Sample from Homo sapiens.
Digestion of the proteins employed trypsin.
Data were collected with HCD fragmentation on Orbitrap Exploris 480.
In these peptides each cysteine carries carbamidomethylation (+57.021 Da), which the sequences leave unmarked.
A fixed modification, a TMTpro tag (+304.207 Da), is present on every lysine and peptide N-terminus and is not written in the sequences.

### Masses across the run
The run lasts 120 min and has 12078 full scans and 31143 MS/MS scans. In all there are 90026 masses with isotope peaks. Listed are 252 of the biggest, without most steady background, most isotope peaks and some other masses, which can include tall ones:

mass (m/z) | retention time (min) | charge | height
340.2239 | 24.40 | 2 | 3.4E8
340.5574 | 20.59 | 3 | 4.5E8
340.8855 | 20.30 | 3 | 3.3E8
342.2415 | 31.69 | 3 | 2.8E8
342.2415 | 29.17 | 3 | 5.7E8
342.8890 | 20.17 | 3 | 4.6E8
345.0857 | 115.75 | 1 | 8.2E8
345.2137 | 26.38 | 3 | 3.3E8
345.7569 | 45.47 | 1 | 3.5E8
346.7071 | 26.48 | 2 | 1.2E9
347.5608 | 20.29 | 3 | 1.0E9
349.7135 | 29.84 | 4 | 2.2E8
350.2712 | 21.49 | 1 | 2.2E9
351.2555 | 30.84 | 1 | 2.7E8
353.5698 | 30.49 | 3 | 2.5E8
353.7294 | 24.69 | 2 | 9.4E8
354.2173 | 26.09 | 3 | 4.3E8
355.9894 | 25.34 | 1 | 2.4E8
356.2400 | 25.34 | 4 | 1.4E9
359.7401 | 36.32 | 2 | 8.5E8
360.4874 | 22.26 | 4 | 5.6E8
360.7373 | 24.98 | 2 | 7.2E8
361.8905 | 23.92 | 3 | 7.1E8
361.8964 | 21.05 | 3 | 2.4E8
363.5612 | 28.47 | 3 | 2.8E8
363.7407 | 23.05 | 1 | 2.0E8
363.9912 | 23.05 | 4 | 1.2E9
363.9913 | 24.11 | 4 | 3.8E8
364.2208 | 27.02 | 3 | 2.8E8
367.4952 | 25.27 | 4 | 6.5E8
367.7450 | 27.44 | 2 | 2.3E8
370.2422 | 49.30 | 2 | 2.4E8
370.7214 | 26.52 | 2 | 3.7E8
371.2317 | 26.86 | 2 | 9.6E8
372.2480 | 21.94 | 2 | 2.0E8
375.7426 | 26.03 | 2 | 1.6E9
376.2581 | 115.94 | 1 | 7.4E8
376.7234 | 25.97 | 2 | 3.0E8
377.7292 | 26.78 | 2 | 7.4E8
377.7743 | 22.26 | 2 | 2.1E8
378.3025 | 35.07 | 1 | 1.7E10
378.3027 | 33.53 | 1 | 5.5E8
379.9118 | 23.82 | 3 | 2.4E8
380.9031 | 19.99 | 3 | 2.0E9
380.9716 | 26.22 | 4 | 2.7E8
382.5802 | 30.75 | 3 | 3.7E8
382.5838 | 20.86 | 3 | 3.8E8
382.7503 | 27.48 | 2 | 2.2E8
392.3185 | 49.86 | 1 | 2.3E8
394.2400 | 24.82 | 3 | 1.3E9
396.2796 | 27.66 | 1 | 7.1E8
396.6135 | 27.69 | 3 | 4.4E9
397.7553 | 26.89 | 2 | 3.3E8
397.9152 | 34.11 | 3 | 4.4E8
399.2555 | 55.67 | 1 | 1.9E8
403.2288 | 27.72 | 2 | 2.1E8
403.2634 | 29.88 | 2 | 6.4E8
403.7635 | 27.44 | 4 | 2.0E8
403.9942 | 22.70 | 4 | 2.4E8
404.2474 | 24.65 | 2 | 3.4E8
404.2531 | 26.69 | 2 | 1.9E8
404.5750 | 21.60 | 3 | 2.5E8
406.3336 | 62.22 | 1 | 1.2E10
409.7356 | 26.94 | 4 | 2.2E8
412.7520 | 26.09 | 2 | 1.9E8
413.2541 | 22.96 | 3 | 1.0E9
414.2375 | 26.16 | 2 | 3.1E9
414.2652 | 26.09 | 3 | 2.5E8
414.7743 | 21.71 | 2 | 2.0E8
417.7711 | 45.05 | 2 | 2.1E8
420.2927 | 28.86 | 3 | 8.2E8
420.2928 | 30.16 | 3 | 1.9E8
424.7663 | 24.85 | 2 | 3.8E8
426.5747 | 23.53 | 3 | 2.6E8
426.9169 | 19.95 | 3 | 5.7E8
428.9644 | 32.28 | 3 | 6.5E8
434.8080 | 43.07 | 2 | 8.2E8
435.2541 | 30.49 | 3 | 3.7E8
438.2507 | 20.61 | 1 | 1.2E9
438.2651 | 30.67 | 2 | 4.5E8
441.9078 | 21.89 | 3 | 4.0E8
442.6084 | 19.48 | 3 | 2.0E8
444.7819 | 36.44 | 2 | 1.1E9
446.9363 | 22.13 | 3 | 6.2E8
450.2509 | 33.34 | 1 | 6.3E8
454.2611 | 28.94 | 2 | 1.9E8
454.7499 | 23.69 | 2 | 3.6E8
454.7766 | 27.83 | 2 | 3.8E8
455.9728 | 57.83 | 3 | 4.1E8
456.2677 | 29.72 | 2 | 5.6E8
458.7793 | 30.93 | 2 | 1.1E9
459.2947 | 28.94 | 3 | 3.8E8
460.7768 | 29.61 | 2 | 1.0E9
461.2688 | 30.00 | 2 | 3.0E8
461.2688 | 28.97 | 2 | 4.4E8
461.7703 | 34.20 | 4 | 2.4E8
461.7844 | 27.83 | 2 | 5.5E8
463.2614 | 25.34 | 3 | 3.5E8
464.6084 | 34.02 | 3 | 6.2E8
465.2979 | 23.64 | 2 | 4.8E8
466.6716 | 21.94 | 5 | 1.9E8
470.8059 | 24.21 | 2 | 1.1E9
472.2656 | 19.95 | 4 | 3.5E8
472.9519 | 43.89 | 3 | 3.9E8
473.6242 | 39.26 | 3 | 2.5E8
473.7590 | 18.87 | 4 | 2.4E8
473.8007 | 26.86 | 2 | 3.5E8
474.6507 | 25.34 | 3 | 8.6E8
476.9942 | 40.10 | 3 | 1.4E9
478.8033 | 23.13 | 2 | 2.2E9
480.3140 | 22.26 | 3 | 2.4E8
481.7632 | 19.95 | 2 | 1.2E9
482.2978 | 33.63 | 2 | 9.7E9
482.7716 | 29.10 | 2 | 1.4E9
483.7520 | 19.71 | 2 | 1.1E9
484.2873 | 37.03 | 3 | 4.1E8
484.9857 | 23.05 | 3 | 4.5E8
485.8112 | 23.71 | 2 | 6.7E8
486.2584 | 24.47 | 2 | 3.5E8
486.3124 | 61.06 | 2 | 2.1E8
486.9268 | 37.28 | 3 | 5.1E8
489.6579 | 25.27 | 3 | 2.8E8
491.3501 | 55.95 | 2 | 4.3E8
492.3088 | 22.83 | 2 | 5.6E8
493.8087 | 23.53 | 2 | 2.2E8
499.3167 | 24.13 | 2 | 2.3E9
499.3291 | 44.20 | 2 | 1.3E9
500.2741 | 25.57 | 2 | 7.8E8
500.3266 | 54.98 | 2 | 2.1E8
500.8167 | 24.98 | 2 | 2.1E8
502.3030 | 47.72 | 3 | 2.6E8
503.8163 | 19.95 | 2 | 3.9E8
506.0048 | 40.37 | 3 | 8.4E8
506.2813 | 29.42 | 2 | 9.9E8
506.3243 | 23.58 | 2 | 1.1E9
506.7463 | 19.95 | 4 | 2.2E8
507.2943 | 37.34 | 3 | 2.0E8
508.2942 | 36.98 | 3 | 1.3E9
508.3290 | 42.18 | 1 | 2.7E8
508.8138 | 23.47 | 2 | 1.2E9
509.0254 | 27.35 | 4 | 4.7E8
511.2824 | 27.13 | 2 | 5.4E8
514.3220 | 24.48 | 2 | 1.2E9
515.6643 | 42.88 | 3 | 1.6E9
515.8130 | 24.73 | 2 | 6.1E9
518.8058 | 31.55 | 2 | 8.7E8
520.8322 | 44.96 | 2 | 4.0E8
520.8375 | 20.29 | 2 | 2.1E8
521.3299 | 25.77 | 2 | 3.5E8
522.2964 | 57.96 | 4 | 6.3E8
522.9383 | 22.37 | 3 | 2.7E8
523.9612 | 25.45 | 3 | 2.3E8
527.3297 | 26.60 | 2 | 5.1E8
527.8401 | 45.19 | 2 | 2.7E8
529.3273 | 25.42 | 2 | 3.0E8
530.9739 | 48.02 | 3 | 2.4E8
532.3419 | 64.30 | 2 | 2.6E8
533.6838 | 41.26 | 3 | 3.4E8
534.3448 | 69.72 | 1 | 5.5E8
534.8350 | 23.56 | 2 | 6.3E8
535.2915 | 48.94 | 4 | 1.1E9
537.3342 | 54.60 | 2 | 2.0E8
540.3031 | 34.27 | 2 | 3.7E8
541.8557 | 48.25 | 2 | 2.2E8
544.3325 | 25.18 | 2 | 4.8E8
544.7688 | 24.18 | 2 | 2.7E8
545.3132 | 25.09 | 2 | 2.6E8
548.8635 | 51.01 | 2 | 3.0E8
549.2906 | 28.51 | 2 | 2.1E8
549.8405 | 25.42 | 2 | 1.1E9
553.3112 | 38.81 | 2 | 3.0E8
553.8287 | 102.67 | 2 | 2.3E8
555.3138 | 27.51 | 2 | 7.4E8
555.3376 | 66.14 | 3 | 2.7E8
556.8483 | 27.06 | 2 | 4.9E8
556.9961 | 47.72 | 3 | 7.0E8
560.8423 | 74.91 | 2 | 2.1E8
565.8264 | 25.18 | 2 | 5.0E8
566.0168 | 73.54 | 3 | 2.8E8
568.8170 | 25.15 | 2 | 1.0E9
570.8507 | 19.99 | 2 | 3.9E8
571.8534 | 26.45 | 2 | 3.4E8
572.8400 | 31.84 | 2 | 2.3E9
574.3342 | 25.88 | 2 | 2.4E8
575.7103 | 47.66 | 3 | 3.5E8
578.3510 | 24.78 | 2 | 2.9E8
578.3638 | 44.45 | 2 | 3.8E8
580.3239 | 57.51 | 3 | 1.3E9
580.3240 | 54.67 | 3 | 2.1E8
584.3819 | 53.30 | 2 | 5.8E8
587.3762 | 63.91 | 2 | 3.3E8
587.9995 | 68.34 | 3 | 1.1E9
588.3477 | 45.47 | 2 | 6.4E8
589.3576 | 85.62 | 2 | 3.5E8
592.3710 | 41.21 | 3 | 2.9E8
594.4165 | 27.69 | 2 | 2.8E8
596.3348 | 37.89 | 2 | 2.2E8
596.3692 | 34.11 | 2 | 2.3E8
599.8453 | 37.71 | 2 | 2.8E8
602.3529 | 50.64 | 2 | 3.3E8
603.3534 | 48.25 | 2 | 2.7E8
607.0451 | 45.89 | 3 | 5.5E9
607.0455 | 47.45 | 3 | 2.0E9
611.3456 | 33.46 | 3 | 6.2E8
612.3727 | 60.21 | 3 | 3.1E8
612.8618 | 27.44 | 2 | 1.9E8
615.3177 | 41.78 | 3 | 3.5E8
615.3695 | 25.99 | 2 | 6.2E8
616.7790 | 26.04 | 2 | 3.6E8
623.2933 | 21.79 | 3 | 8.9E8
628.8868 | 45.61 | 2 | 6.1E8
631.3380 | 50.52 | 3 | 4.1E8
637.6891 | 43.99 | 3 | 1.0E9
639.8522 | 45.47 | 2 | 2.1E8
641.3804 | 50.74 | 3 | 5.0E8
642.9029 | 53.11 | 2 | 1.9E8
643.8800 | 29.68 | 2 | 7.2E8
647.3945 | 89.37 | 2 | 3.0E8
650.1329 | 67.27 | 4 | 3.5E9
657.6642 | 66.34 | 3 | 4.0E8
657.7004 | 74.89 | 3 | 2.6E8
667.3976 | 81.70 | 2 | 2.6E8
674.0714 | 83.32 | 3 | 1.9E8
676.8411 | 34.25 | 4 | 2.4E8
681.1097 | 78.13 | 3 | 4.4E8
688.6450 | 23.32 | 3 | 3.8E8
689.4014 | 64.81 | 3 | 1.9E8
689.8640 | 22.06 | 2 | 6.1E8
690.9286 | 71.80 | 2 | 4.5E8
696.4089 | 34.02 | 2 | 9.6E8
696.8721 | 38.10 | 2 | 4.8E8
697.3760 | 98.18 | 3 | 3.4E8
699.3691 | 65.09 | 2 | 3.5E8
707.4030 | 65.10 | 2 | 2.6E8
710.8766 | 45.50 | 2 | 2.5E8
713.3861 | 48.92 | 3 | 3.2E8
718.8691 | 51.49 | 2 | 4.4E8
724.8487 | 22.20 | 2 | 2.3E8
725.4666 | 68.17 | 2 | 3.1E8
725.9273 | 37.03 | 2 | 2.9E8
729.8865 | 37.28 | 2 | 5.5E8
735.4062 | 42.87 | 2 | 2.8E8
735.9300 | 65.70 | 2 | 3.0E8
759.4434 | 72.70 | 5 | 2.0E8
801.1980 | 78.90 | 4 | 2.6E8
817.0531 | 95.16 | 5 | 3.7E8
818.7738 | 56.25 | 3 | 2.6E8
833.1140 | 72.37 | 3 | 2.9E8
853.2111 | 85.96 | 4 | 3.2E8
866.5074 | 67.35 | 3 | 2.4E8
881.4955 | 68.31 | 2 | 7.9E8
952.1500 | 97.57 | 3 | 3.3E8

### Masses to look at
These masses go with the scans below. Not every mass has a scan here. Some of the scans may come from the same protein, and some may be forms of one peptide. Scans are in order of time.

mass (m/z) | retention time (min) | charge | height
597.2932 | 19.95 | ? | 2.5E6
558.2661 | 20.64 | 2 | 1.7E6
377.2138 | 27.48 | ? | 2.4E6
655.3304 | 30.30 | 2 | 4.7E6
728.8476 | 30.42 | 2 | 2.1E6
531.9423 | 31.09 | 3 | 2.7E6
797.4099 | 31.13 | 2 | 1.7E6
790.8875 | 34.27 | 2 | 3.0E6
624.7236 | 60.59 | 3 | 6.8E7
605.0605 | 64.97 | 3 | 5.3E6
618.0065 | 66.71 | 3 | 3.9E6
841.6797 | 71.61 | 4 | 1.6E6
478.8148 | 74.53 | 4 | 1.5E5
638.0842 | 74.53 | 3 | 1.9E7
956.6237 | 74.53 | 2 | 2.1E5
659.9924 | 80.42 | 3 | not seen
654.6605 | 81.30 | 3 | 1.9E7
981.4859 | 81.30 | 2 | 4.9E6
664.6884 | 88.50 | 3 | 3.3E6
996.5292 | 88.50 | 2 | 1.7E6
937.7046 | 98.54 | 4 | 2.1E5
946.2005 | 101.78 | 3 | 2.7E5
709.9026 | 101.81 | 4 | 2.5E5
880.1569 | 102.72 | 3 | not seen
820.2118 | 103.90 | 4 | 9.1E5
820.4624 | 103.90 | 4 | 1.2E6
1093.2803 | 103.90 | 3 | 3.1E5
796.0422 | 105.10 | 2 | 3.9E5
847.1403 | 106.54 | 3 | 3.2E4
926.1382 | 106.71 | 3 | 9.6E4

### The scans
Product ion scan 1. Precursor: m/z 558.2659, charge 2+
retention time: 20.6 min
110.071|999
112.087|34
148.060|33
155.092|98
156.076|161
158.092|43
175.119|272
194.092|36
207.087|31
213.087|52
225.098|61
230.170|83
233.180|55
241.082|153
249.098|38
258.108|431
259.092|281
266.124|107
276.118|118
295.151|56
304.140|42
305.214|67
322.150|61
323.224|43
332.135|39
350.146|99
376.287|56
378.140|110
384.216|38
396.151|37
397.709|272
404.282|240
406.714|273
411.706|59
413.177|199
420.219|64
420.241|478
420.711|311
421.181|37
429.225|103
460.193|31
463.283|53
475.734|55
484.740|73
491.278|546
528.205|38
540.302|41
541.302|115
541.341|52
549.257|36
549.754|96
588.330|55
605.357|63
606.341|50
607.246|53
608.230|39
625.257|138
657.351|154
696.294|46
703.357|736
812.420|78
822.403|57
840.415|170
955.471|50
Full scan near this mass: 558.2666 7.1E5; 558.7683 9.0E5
Marked peaks: y1 at 148.060; y2 at 276.118; y3 at 413.177; y4 at 528.205; y5 at 625.257; y6 at 696.294; b1 at 420.241; b2 at 491.278; b3 at 588.330; b4 at 703.357; b5 at 840.415; b5(2+) at 420.711; b6(2+) at 484.740; y2-H2O at 258.108; y2-NH3 at 259.092; y3-NH3 at 396.151; y5-H2O at 607.246; y5-NH3 at 608.230; b5-H2O at 822.403; b5-H2O(2+) at 411.706; b6-H2O(2+) at 475.734; a2 at 463.283; a5 at 812.420; precursor-H2O(2+) at 549.257; precursor-NH3(2+) at 549.754; int(PD) at 213.087; int(HQ) at 266.124; int(PDH) at 350.146; int(APDH) at 421.181; imm(H) at 110.071; tag ion at 305.214
Candidate peptides: {"DAPDHQE": "99%"}

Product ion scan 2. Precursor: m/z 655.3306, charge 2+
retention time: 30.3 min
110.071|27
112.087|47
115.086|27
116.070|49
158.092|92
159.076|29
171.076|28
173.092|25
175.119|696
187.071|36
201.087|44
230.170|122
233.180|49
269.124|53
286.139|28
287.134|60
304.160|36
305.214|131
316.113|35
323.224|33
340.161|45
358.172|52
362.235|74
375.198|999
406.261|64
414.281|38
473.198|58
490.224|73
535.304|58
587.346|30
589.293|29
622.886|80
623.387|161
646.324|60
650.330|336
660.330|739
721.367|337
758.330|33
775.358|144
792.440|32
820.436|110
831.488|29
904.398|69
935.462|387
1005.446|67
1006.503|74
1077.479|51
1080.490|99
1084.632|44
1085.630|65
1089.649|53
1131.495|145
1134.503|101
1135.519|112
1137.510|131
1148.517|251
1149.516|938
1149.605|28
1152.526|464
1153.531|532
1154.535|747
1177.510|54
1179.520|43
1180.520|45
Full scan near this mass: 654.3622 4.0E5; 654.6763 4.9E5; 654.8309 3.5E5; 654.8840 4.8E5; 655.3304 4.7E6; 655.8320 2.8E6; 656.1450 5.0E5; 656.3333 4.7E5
Marked peaks: y1 at 175.119; y2 at 304.160; y3 at 375.198; y4 at 490.224; y5 at 589.293; y6 at 660.330; y7 at 775.358; y8 at 904.398; b1 at 406.261; b2 at 535.304; b3 at 650.330; b4 at 721.367; b5 at 820.436; b6 at 935.462; b7 at 1006.503; y1-NH3 at 158.092; y2-NH3 at 287.134; y3-NH3 at 358.172; y4-NH3 at 473.198; y7-NH3 at 758.330; a5 at 792.440; precursor-H2O(2+) at 646.324; int(DA-CO) at 159.076; int(AE-CO) at 173.092; int(DA) at 187.071; int(AE) at 201.087; int(DAV) at 286.139; int(EDA) at 316.113; imm(R-NH3) at 112.087; tag ion at 305.214
Candidate peptides: {"TEDAVDAER": "99%"}

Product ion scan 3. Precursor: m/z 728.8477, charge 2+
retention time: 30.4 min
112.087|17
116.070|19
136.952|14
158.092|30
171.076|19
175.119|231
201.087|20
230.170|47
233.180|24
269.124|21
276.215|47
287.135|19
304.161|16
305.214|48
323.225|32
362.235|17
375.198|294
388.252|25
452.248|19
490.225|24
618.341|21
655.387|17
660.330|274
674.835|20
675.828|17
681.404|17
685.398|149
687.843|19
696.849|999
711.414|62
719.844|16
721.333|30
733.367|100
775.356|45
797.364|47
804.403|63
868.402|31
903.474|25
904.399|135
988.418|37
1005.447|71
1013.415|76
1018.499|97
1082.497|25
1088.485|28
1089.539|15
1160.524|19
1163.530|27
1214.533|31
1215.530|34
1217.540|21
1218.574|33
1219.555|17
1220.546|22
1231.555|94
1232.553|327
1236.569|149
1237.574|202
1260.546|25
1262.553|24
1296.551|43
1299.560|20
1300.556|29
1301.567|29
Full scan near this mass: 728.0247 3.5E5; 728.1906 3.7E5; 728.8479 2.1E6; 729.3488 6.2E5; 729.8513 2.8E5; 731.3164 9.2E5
Relative to scan 2, the neutral mass is about 147.03 Da heavier. Shared peaks include that scan's y1, y2, y3, y4, y6, y7 and y8. Shifted by that mass: scan 2's b3 to 797.364 (b4 here), b4 to 868.402 (b5 here), b6 to 1082.497 (b7 here).
Marked peaks: y1 at 175.119; y2 at 304.161; y3 at 375.198; y4 at 490.225; y6 at 660.330; y7 at 775.356; y8 at 904.399; y9 at 1005.447; b1 at 452.248; b4 at 797.364; b5 at 868.402; b7 at 1082.497; y1-NH3 at 158.092; y2-NH3 at 287.135; y9-NH3 at 988.418; b3-CH4SO at 618.341; b4-CH4SO at 733.367; b5-CH4SO at 804.403; b6-CH4SO at 903.474; b7-CH4SO at 1018.499; b8-CH4SO at 1089.539; b9-CH4SO at 1218.574; precursor-CH4SO(2+) at 696.849; precursor-H2O(2+) at 719.844; imm(R-NH3) at 112.087; tag ion at 305.214
Candidate peptides: {"M[+15.9949]TEDAVDAER": "99%"}

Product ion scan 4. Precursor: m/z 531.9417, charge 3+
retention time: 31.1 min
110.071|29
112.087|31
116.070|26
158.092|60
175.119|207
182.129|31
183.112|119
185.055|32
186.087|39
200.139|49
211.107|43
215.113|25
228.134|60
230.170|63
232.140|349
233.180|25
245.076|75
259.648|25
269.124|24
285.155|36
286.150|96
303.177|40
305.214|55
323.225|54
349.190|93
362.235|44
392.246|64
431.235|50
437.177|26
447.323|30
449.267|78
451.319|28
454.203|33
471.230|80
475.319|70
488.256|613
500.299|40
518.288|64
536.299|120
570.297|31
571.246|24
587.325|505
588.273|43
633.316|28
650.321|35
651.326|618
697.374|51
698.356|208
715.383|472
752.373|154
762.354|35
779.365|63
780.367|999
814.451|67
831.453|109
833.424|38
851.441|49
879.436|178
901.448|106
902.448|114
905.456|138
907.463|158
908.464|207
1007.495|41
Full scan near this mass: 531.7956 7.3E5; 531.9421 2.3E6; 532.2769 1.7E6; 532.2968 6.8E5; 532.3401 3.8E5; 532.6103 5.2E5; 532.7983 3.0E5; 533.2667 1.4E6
Marked peaks: y1 at 175.119; y2 at 303.177; y3 at 431.235; y4 at 488.256; y5 at 587.325; y6 at 715.383; y7 at 814.451; b1 at 392.246; b2 at 449.267; b3 at 536.299; b4 at 651.326; b5 at 780.367; b6 at 879.436; b7 at 1007.495; y1-NH3 at 158.092; y2-NH3 at 286.150; y4-NH3 at 471.230; y5-NH3 at 570.297; y6-NH3 at 698.356; b3-H2O at 518.288; b4-H2O at 633.316; b5-H2O at 762.354; a5 at 752.373; a6 at 851.441; int(GQ) at 186.087; int(VQ-CO) at 200.139; int(VQ) at 228.134; int(DE) at 245.076; int(QVG) at 285.155; imm(R-NH3) at 112.087; tag ion at 305.214
Candidate peptides: {"SGSDEVQVGQQR": "99%"}

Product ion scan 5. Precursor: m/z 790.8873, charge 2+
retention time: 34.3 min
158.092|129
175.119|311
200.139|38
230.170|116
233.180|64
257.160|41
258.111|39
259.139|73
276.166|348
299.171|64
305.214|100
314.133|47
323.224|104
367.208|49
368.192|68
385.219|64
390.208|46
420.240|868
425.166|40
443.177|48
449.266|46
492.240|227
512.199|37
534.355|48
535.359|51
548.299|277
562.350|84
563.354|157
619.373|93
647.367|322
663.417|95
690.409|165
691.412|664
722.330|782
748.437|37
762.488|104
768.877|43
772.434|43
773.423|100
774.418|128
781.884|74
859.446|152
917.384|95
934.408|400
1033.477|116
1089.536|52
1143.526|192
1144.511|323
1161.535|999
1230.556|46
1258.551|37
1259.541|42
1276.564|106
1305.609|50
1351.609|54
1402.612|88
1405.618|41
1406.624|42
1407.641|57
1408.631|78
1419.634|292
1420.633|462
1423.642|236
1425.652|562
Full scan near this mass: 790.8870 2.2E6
Marked peaks: y1 at 175.119; y2 at 276.166; y4 at 492.240; y6 at 722.330; y8 at 934.408; y9 at 1033.477; y10 at 1161.535; b1 at 420.240; b2 at 548.299; b3 at 647.367; b5 at 859.446; b7 at 1089.536; b9 at 1305.609; y1-NH3 at 158.092; y2-NH3 at 259.139; y8-NH3 at 917.384; y10-H2O at 1143.526; y10-NH3 at 1144.511; a3 at 619.373; precursor-H2O(2+) at 781.884; int(PDT) at 314.133; int(PDTE) at 443.177; tag ion at 305.214
Candidate peptides: {"DQVPDTESETR": "99%"}

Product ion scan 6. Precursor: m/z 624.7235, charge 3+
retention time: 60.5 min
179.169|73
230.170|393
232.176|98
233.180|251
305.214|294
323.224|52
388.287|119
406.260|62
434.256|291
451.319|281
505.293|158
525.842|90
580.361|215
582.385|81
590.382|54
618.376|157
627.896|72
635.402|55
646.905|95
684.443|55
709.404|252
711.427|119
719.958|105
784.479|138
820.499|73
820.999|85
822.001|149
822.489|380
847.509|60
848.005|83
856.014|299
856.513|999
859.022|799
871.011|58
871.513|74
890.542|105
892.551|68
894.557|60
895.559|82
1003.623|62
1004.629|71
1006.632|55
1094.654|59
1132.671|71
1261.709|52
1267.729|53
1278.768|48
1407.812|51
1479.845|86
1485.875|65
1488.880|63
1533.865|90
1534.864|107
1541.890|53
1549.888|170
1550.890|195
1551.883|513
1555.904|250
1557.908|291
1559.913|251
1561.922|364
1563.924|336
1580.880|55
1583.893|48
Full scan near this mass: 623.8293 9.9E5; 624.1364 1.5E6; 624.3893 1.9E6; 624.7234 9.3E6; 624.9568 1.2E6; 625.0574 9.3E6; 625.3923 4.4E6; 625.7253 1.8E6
Marked peaks: y1 at 451.319; y2 at 580.361; y3 at 709.404; y4 at 822.489; y5(2+) at 627.896; y6(2+) at 684.443; y7(2+) at 719.958; b1 at 434.256; b2 at 505.293; b3 at 618.376; b4(2+) at 525.842; b5(2+) at 582.385; b6(2+) at 646.905; b7(2+) at 711.427; a1 at 406.260; a3 at 590.382; tag ion at 305.214
Candidate peptides: {"EALKLEEK": "99%"}

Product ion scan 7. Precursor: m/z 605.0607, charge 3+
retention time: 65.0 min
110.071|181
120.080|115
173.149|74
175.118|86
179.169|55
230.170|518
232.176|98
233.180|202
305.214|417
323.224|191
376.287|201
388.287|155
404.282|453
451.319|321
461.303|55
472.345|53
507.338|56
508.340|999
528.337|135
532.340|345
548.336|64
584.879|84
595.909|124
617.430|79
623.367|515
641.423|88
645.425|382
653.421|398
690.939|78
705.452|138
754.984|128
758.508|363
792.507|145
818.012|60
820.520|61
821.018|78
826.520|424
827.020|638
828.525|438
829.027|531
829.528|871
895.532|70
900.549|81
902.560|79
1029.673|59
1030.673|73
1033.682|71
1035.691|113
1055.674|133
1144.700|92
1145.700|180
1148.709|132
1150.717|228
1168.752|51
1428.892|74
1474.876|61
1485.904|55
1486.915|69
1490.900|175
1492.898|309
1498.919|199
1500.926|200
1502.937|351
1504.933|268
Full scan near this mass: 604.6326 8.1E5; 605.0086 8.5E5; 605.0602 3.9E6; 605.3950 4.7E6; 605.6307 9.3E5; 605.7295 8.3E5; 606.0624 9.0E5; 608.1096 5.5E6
Marked peaks: y1 at 451.319; y2 at 508.340; y3 at 623.367; y4 at 1055.674; y4(2+) at 528.337; y5 at 1168.752; y5(2+) at 584.879; y6(2+) at 641.423; y7(2+) at 705.452; b1 at 404.282; b2 at 532.340; b3 at 645.425; b4 at 758.508; b5(2+) at 595.909; b6(2+) at 653.421; a1 at 376.287; a3 at 617.430; tag ion at 305.214
Candidate peptides: {"VQLIKN[+0.9840]GK": "99%"}

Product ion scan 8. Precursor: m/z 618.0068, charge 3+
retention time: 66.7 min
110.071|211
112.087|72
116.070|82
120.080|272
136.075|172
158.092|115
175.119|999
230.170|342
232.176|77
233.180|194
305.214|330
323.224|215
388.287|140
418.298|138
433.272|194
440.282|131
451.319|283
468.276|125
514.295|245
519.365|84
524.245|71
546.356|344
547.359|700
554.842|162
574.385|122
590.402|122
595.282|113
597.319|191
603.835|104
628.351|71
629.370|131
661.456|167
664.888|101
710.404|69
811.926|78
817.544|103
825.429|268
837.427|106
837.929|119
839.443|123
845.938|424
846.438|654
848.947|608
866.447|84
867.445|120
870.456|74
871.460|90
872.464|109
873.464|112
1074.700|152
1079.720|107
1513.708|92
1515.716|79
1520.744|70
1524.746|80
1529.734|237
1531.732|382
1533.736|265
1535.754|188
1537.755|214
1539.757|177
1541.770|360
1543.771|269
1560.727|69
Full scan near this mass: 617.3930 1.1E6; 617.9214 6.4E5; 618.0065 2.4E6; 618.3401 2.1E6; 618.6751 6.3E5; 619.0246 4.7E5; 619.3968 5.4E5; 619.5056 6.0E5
Marked peaks: y1 at 175.119; y4 at 524.245; y5 at 595.282; y6(2+) at 514.295; y8(2+) at 628.351; b1 at 468.276; b2 at 597.319; b3 at 710.404; b4 at 825.429; b5(2+) at 629.370; b6(2+) at 664.888; b9(2+) at 839.443; y1-NH3 at 158.092; a1 at 440.282; imm(R-NH3) at 112.087; imm(F) at 120.080; imm(Y) at 136.075; tag ion at 305.214
Candidate peptides: {"YELDKAFSDR": "99%"}

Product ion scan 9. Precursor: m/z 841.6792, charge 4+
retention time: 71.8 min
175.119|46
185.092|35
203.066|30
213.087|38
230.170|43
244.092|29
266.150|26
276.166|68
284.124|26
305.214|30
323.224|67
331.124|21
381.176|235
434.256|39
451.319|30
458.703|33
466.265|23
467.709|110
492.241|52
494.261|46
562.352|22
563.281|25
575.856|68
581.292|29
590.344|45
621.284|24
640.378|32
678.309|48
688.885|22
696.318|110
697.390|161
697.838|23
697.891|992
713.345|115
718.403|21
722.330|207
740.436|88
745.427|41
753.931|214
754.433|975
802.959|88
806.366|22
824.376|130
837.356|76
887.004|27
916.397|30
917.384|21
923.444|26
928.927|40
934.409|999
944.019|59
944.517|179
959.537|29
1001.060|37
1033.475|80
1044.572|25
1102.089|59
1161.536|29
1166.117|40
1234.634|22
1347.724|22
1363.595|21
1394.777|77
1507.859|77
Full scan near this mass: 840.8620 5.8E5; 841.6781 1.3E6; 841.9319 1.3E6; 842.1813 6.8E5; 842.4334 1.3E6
Against scan 5, the neutral mass is about 1782.93 Da heavier. Recurring here: scan 5's y1, y2, y4, y6, y8, y9 and y10.
Marked peaks: y1 at 175.119; y2 at 276.166; y4 at 492.241; y5 at 621.284; y6 at 722.330; y7 at 837.356; y8 at 934.409; y8(2+) at 467.709; y9 at 1033.475; y10 at 1161.536; y12 at 1363.595; y17(2+) at 928.927; b1 at 434.256; b3 at 590.344; b4 at 718.403; b5(2+) at 575.856; b6(2+) at 640.378; b7 at 1394.777; b7(2+) at 697.891; b8 at 1507.859; b8(2+) at 754.433; b9(2+) at 802.959; b11(2+) at 887.004; b12(2+) at 944.517; b13(2+) at 1001.060; b14(2+) at 1044.572; b15(2+) at 1102.089; b16(2+) at 1166.117; y8-H2O at 916.397; y8-NH3 at 917.384; y8-H2O(2+) at 458.703; b7-H2O(2+) at 688.885; b8-H2O(2+) at 745.427; a3 at 562.352; int(PD-CO) at 185.092; int(SD) at 203.066; int(PD) at 213.087; int(DQ) at 244.092; int(PPA) at 266.150; int(PAD) at 284.124; int(SDQ) at 331.124; int(PPAD) at 381.176; int(PPADL) at 494.261; int(PPADLS) at 581.292; tag ion at 305.214
Candidate peptides: {"EGVQKEDIPPADLSDQVPDTESETR": "99%"}

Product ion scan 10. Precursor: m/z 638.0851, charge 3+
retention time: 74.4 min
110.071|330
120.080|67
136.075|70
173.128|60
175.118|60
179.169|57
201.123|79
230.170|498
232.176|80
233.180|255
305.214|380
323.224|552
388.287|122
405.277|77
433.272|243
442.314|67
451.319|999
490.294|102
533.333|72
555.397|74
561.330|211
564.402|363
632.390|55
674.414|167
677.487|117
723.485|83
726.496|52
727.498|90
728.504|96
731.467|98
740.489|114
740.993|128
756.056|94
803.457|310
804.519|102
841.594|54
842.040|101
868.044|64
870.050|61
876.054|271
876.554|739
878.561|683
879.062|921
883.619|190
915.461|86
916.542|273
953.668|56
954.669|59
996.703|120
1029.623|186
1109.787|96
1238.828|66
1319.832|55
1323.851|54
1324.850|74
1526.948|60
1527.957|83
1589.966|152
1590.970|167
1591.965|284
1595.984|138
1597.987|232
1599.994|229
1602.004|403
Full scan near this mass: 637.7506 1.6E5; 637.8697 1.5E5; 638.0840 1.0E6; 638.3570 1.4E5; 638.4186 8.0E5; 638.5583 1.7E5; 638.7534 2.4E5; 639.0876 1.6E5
Marked peaks: y1 at 451.319; y2 at 883.619; y2(2+) at 442.314; y3 at 996.703; y4 at 1109.787; y4(2+) at 555.397; y5 at 1238.828; y8(2+) at 740.489; b1 at 433.272; b2 at 490.294; b3 at 561.330; b4 at 674.414; b5 at 803.457; b6 at 916.542; b7 at 1029.623; b8(2+) at 731.467; a1 at 405.277; a3 at 533.333; tag ion at 305.214; y8(2+)+i at 740.993
Candidate peptides: {"QGALELIKK": "99%"}

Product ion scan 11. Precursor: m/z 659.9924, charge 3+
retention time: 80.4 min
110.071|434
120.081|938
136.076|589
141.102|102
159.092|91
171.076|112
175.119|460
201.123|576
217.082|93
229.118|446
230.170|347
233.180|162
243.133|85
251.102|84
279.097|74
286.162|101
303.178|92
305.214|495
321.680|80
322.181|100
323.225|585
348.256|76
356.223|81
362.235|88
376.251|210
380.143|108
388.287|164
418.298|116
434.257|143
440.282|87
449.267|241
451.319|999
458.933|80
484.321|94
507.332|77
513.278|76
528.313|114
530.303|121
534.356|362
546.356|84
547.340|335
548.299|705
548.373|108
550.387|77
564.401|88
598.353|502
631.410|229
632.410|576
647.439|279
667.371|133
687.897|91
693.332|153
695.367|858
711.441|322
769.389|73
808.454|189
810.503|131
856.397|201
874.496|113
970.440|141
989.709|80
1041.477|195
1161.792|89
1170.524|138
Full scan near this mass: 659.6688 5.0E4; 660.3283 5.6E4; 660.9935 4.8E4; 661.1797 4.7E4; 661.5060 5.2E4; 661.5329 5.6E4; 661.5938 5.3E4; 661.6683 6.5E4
Marked peaks: y1 at 175.119; y2 at 303.178; y4 at 530.303; y5 at 693.332; y6 at 856.397; y7 at 970.440; y8 at 1041.477; y9 at 1170.524; b1 at 376.251; b3 at 548.299; b4 at 695.367; b5 at 808.454; y4-NH3 at 513.278; a1 at 348.256; a4 at 667.371; imm(F) at 120.081; imm(Y) at 136.076; tag ion at 305.214
Candidate peptides: {"AGDFLEANYM[+31.9898]NLQR": "90%"}

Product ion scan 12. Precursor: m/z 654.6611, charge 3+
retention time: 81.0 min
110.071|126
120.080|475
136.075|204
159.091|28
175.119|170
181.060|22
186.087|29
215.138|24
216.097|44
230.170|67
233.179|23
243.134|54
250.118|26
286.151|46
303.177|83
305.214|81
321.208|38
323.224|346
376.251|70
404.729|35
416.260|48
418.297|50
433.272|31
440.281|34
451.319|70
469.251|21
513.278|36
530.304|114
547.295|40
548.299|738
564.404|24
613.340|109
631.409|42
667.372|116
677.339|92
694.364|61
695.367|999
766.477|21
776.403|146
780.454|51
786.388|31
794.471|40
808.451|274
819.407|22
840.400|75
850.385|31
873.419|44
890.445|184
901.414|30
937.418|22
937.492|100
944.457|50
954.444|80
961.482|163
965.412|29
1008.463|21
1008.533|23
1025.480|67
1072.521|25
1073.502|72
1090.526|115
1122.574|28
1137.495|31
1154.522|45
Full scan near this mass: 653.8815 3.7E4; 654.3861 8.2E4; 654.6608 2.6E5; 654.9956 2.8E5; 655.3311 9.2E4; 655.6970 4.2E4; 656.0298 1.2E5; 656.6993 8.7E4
Compared with scan 11, this peptide measures about 15.99 Da lighter. The peaks in common include that scan's b1, b3, b4, b5, y1, y2 and y4. Shifted by that mass: scan 11's y5 to 677.339, y6 to 840.400, y7 to 954.444, y8 to 1025.480, y9 to 1154.522.
Marked peaks: y1 at 175.119; y2 at 303.177; y3 at 416.260; y4 at 530.304; y5 at 677.339; y6 at 840.400; y7 at 954.444; y8 at 1025.480; y9 at 1154.522; b1 at 376.251; b2 at 433.272; b3 at 548.299; b4 at 695.367; b5 at 808.451; b6 at 937.492; b7 at 1008.533; b8 at 1122.574; y2-NH3 at 286.151; y4-NH3 at 513.278; y5-CH4SO at 613.340; y6-CH4SO at 776.403; y7-CH4SO at 890.445; y7-NH3 at 937.418; y8-CH4SO at 961.482; y8-NH3 at 1008.463; y9-CH4SO at 1090.526; y9-NH3 at 1137.495; a4 at 667.372; a5 at 780.454; int(AN) at 186.087; int(LE-CO) at 215.138; int(LE) at 243.134; imm(F) at 120.080; imm(Y) at 136.075; tag ion at 305.214
Candidate peptides: {"AGDFLEANYM[+15.9949]NLQR": "99%"}

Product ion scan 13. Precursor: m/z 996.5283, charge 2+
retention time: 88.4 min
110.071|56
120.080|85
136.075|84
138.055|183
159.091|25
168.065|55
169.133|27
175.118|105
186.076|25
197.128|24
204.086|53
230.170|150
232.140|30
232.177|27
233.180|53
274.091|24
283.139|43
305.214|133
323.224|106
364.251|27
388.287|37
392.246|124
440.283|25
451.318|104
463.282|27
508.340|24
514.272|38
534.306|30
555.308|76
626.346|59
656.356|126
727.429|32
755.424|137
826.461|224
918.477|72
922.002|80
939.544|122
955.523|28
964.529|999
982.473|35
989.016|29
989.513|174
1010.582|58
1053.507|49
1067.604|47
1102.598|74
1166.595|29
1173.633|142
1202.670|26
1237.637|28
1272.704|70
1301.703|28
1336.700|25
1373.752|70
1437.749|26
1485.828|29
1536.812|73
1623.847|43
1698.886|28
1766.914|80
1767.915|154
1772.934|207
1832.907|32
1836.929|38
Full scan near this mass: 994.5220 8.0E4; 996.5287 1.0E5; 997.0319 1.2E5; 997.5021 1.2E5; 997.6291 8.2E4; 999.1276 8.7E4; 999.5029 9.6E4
Marked peaks: y1 at 175.118; y2 at 232.140; y9 at 982.473; y10 at 1053.507; y11 at 1166.595; y12 at 1237.637; y13 at 1336.700; y14 at 1437.749; b1 at 392.246; b2 at 555.308; b3 at 656.356; b4 at 755.424; b5 at 826.461; b6 at 939.544; b7 at 1010.582; b8 at 1067.604; b10 at 1301.703; b12 at 1485.828; y5-CH4SO at 514.272; y9-CH4SO at 918.477; y10-CH4SO at 989.513; y11-CH4SO at 1102.598; y12-CH4SO at 1173.633; y13-CH4SO at 1272.704; y14-CH4SO at 1373.752; y15-CH4SO at 1536.812; a1 at 364.251; a4 at 727.429; precursor-CH4SO(2+) at 964.529; imm(Y) at 136.075; tag ion at 305.214
Candidate peptides: {"SYTVAIAGYALAQM[+15.9949]GR": "99%"}

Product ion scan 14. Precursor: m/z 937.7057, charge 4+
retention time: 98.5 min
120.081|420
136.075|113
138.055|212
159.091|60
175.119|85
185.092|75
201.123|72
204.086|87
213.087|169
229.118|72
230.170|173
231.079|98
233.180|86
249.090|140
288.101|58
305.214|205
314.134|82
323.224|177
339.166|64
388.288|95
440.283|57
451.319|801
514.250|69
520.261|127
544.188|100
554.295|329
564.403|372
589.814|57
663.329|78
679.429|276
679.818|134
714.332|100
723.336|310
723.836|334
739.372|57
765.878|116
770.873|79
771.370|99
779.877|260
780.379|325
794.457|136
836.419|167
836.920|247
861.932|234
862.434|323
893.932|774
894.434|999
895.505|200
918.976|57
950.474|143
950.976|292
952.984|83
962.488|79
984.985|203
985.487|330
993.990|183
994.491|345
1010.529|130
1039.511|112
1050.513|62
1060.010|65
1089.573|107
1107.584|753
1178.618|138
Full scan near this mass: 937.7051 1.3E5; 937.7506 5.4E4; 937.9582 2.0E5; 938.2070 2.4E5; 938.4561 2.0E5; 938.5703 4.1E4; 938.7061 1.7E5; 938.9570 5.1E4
Marked peaks: y1 at 451.319; y2 at 564.403; y3 at 679.429; y4 at 794.457; y5 at 895.505; y6 at 1010.529; y7 at 1107.584; y7(2+) at 554.295; y8 at 1178.618; y8(2+) at 589.814; b6 at 1039.511; b6(2+) at 520.261; b9(2+) at 679.818; b10(2+) at 723.336; b11(2+) at 779.877; b12(2+) at 836.419; b13(2+) at 893.932; b14(2+) at 950.474; b15(2+) at 993.990; y7-H2O at 1089.573; b10-H2O(2+) at 714.332; b11-H2O(2+) at 770.873; b11-NH3(2+) at 771.370; b15-H2O(2+) at 984.985; b16-H2O(2+) at 1050.513; a1 at 440.283; int(PD-CO) at 185.092; int(SI) at 201.123; int(PD) at 213.087; int(LD) at 229.118; int(TM[+15.9949]-H2O) at 231.079; int(TM[+15.9949]) at 249.090; int(PDT) at 314.134; int(PDTDD) at 544.188; imm(F) at 120.081; imm(Y) at 136.075; tag ion at 305.214; b10(2+)+i at 723.836; b11(2+)+i at 780.379; b12(2+)+i at 836.920; b13(2+)+i at 894.434; b14(2+)+i at 950.976; b15-H2O(2+)+i at 985.487; b15(2+)+i at 994.491
Candidate peptides: {"YRGDQDATM[+15.9949]SILDISMM[+15.9949]TGFAPDTDDLK": "55%", "YRGDQDATM[+15.9949]SILDISM[+15.9949]MTGFAPDTDDLK": "45%"}
The peaks do not settle the modification site.

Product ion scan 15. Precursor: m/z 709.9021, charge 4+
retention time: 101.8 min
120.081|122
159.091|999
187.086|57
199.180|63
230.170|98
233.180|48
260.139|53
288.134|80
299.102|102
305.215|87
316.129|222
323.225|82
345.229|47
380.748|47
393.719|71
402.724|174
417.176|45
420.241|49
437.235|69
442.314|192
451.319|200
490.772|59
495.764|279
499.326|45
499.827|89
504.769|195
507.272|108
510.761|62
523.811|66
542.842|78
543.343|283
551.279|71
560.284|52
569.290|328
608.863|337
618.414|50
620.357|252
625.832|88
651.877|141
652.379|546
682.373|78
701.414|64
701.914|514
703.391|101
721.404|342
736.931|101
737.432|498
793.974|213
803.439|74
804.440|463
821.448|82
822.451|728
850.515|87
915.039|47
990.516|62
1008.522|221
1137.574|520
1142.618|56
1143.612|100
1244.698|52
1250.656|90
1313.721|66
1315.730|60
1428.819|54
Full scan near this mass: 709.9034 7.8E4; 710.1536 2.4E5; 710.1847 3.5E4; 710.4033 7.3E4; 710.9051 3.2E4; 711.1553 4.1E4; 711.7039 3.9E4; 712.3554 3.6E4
Marked peaks: y1 at 451.319; y2(2+) at 442.314; y3(2+) at 499.827; y4(2+) at 543.343; y5(2+) at 608.863; y6(2+) at 652.379; y7(2+) at 701.914; y8(2+) at 737.432; y9(2+) at 793.974; y10(2+) at 850.515; y11(2+) at 915.039; b1 at 420.241; b2 at 507.272; b3 at 620.357; b4 at 721.404; b5 at 822.451; b6 at 1008.522; b7 at 1137.574; b8 at 1250.656; b4-H2O at 703.391; b5-H2O at 804.440; b6-H2O at 990.516; int(TW-CO) at 260.139; int(TW) at 288.134; int(WE) at 316.129; int(TWE) at 417.176; imm(W) at 159.091; tag ion at 305.215
Candidate peptides: {"DSITTWEILAVSMSDKK": "99%"}

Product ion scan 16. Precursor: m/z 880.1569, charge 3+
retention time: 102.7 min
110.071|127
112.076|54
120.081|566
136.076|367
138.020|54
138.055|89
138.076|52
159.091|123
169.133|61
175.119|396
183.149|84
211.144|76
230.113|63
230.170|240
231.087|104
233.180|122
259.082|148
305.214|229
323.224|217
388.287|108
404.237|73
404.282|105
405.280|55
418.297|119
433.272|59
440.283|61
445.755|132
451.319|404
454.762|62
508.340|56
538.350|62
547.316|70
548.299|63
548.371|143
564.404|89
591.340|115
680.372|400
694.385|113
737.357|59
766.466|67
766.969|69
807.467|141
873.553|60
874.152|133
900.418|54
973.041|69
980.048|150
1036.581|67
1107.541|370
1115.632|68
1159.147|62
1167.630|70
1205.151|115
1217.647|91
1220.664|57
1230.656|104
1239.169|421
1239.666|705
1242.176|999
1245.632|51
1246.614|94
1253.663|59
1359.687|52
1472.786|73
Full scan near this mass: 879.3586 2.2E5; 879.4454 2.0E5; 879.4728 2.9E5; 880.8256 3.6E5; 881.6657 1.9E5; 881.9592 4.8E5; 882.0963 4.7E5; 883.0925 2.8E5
Marked peaks: y1 at 175.119; y6 at 680.372; y11 at 1107.541; y18(2+) at 973.041; b2 at 433.272; b3 at 547.316; b4 at 694.385; b5 at 807.467; b7 at 1036.581; b11(2+) at 766.466; b16(2+) at 980.048; b19(2+) at 1115.632; b20(2+) at 1159.147; y12-H2O at 1245.632; y12-NH3 at 1246.614; y13-NH3 at 1359.687; y14-NH3 at 1472.786; a2 at 405.280; precursor-H2O(3+) at 874.152; imm(F) at 120.081; tag ion at 305.214; b11(2+)+i at 766.969
Candidate peptides: {"GANFLTQILLRPGASDLTGSFR": "90%"}

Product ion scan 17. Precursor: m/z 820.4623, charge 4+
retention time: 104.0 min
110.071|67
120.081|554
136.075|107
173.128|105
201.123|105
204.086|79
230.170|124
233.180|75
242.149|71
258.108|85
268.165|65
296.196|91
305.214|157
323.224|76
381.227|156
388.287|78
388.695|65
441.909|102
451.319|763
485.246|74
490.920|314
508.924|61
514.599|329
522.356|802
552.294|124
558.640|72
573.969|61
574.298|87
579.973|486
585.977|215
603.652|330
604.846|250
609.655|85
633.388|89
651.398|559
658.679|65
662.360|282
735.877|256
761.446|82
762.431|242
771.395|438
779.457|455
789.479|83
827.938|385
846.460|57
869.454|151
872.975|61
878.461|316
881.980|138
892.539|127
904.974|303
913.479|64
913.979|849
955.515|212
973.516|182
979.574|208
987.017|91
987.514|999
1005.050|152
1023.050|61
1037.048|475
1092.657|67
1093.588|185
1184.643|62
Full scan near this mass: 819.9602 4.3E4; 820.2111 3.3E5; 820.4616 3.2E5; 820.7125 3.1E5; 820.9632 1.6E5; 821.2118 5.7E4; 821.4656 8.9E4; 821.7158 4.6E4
Marked peaks: y1 at 451.319; y2 at 522.356; y3 at 651.398; y4 at 779.457; y5 at 892.539; y6 at 979.574; y7 at 1092.657; b5(2+) at 604.846; b6(2+) at 662.360; b7(2+) at 735.877; b8(2+) at 771.395; b9(2+) at 827.938; b10(2+) at 878.461; b11(2+) at 913.979; b12(2+) at 987.514; b13(2+) at 1037.048; b14(2+) at 1093.588; y3-H2O at 633.388; y4-H2O at 761.446; y4-NH3 at 762.431; y4-H2O(2+) at 381.227; b10-H2O(2+) at 869.454; b11-H2O(2+) at 904.974; b16-H2O(2+) at 1184.643; int(IS-CO) at 173.128; int(IS) at 201.123; int(LQ) at 242.149; int(QE) at 258.108; imm(F) at 120.081; tag ion at 305.214
Candidate peptides: {"NNNEKDM[+15.9949]ALTAFVLISLQEAK via the M+1 peak": "99%"}

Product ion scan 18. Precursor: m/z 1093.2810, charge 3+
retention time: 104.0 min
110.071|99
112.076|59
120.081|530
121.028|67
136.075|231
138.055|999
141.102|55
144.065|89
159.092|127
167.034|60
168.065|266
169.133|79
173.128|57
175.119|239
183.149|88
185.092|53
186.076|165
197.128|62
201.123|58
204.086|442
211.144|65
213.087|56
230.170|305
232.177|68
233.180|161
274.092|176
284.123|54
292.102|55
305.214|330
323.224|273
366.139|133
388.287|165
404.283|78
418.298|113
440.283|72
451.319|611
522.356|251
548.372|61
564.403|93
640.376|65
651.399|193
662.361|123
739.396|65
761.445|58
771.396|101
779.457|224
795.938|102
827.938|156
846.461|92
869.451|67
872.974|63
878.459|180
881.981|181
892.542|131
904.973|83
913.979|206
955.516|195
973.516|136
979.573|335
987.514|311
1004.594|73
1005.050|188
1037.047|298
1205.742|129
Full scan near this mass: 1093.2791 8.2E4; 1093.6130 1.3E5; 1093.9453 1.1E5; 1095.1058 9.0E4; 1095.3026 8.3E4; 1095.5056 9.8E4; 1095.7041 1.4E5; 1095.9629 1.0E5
Marked peaks: y1 at 451.319; y2 at 522.356; y3 at 651.399; y4 at 779.457; y5 at 892.542; y6 at 979.573; y8 at 1205.742; b6(2+) at 662.361; b8(2+) at 771.396; b9(2+) at 827.938; b10(2+) at 878.459; b11(2+) at 913.979; b12(2+) at 987.514; b13(2+) at 1037.047; y4-H2O at 761.445; b10-H2O(2+) at 869.451; b11-H2O(2+) at 904.973; imm(F) at 120.081; tag ion at 305.214
Candidate peptides: {"NNNEKDM[+15.9949]ALTAFVLISLQEAK": "99%"}

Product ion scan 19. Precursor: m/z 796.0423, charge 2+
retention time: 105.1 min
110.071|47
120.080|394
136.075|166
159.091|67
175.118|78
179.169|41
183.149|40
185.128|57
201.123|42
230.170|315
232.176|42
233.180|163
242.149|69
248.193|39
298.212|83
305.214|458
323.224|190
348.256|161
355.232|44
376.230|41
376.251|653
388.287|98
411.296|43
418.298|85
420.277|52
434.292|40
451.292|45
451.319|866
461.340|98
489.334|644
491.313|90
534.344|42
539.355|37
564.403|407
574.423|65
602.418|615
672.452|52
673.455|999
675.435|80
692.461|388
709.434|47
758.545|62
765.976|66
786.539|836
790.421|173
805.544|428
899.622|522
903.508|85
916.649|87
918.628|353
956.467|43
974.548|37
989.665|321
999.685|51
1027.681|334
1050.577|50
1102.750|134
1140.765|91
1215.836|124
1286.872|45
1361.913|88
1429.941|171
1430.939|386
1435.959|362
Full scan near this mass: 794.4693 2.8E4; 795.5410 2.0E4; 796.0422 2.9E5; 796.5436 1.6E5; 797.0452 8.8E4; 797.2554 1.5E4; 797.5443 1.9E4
Marked peaks: y1 at 451.319; y2 at 564.403; y3 at 692.461; y4 at 805.544; y5 at 918.628; y6 at 989.665; y7 at 1102.750; y8 at 1215.836; b1 at 376.251; b2 at 489.334; b3 at 602.418; b4 at 673.455; b5 at 786.539; b6 at 899.622; b7 at 1027.681; b8 at 1140.765; y1-NH3 at 434.292; y3-NH3 at 675.435; a1 at 348.256; a2 at 461.340; a3 at 574.423; a5 at 758.545; a7 at 999.685; int(LA) at 185.128; int(LQ) at 242.149; int(LLA) at 298.212; int(LLQ) at 355.232; int(LLAL) at 411.296; tag ion at 305.214
Candidate peptides: {"ALLALLQLK": "99%"}

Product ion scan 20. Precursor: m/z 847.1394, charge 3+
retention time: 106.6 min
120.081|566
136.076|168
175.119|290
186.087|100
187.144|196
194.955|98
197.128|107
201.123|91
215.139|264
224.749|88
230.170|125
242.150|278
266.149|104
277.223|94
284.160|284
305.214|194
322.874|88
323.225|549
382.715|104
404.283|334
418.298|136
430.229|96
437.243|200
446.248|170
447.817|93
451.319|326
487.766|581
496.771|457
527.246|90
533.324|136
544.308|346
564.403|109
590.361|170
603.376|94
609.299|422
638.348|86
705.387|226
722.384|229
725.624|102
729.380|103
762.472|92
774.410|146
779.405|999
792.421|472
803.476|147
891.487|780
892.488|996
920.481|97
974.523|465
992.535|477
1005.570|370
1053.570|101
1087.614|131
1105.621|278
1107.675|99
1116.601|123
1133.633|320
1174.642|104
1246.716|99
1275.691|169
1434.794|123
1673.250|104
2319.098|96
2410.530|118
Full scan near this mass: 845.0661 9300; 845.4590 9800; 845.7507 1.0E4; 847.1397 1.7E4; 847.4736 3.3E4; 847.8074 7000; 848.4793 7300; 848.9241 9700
Marked peaks: y1 at 175.119; y5 at 609.299; y6 at 722.384; y7 at 779.405; y8 at 892.488; y9 at 1005.570; y10 at 1133.633; y11 at 1246.716; y13 at 1434.794; b1 at 404.283; b2 at 590.361; b3 at 705.387; b4 at 792.421; b5 at 891.487; b6 at 992.535; b7 at 1105.621; y10-NH3 at 1116.601; b4-H2O at 774.410; b6-H2O at 974.523; b7-H2O at 1087.614; b8-H2O at 1174.642; b9-H2O at 1275.691; int(TL-CO) at 187.144; int(TL-H2O) at 197.128; int(VT) at 201.123; int(TL) at 215.139; int(LQ) at 242.150; int(STLQ) at 430.229; imm(F) at 120.081; tag ion at 305.214
Candidate peptides: {"VWDSVTLSTLQIIGLGTFER": "99%"}

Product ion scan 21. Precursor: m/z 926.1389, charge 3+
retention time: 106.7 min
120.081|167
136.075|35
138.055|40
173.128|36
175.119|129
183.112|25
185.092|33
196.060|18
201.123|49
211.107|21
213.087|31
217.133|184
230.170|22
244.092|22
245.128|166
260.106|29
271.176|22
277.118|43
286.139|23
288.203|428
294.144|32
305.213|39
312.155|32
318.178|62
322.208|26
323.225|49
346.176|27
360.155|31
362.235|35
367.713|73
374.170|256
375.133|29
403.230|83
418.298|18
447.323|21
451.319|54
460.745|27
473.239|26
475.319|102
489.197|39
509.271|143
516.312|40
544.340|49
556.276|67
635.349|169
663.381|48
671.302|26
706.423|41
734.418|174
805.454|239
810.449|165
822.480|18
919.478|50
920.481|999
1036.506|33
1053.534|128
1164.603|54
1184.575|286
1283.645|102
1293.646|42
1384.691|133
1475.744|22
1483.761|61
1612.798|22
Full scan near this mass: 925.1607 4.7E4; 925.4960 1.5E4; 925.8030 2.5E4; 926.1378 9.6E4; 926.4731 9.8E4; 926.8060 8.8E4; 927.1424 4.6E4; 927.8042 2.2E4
Marked peaks: y1 at 175.119; y2 at 288.203; y3 at 403.230; y4 at 516.312; y5 at 663.381; y6 at 810.449; y8 at 1053.534; y9 at 1184.575; y10 at 1283.645; y11 at 1384.691; y12 at 1483.761; y13 at 1612.798; b1 at 362.235; b2 at 475.319; b3 at 635.349; b4 at 734.418; b5 at 805.454; b6 at 920.481; b8 at 1164.603; b9 at 1293.646; y2-NH3 at 271.176; y8-NH3 at 1036.506; b11-H2O at 1475.744; a2 at 447.323; a4 at 706.423; int(VT-CO) at 173.128; int(VT-H2O) at 183.112; int(DP-CO) at 185.092; int(VT) at 201.123; int(DP) at 213.087; int(PF-CO) at 217.133; int(QD) at 244.092; int(PF) at 245.128; int(CV) at 260.106; int(FE) at 277.118; int(VAD) at 286.139; int(DPF) at 360.155; int(PFE) at 374.170; int(MQD) at 375.133; int(PFEV) at 473.239; int(DPFE) at 489.197; imm(F) at 120.081; tag ion at 305.213
Candidate peptides: {"GICVADPFEVTVMQDFFIDLR": "99%"}

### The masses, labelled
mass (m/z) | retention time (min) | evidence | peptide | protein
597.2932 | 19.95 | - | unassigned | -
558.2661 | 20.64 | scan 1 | DAPDHQE | C3
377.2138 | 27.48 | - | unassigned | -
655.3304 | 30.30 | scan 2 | TEDAVDAER | C3
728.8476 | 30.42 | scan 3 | M[+15.9949]TEDAVDAER | C3
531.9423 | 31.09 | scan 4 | SGSDEVQVGQQR | C3
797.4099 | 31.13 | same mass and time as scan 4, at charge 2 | SGSDEVQVGQQR | C3
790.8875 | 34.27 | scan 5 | DQVPDTESETR | C3
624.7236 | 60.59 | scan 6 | EALKLEEK | C3
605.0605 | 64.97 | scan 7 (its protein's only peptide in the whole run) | VQLIKN[+0.9840]GK | RPS23 (rests on one peptide)
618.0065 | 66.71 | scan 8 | YELDKAFSDR | C3
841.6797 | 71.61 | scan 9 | EGVQKEDIPPADLSDQVPDTESETR | C3
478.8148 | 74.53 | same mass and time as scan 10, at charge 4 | QGALELIKK | C3
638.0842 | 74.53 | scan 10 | QGALELIKK | C3
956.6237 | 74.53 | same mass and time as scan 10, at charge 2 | QGALELIKK | C3
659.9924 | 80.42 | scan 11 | AGDFLEANYM[+31.9898]NLQR | C3
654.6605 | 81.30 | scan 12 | AGDFLEANYM[+15.9949]NLQR | C3
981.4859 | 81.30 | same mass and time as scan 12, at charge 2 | AGDFLEANYM[+15.9949]NLQR | C3
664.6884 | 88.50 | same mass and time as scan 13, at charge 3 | SYTVAIAGYALAQM[+15.9949]GR | C3
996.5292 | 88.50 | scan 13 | SYTVAIAGYALAQM[+15.9949]GR | C3
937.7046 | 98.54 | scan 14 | YRGDQDATM[+15.9949]SILDISMM[+15.9949]TGFAPDTDDLK (site uncertain) | C3
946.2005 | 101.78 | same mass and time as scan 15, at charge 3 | DSITTWEILAVSMSDKK | C3
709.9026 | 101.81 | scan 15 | DSITTWEILAVSMSDKK | C3
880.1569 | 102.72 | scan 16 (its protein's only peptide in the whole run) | GANFLTQILLRPGASDLTGSFR | DPM1 (rests on one peptide)
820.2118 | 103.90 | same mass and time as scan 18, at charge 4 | NNNEKDM[+15.9949]ALTAFVLISLQEAK | C3
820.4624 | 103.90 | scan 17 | NNNEKDM[+15.9949]ALTAFVLISLQEAK via the M+1 peak | C3
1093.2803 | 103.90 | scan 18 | NNNEKDM[+15.9949]ALTAFVLISLQEAK | C3
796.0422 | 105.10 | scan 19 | ALLALLQLK | C3
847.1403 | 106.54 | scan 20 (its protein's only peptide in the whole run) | VWDSVTLSTLQIIGLGTFER | EML4 (rests on one peptide)
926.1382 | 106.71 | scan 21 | GICVADPFEVTVMQDFFIDLR | C3

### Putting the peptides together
- Scans 1, 2, 3, 4, 5, 6, 8, 9, 10, 11, 12, 13, 14, 15, 17, 18, 19 and 21: 16 peptides of Complement C3 (C3, P01024). These scans cover residues 797-834, 955-979, 990-999, 1043-1051, 1135-1155, 1172-1201, 1236-1244, 1285-1291, 1392-1419, 1432-1441, 1571-1582 and 1592-1599 of its 1663 residues.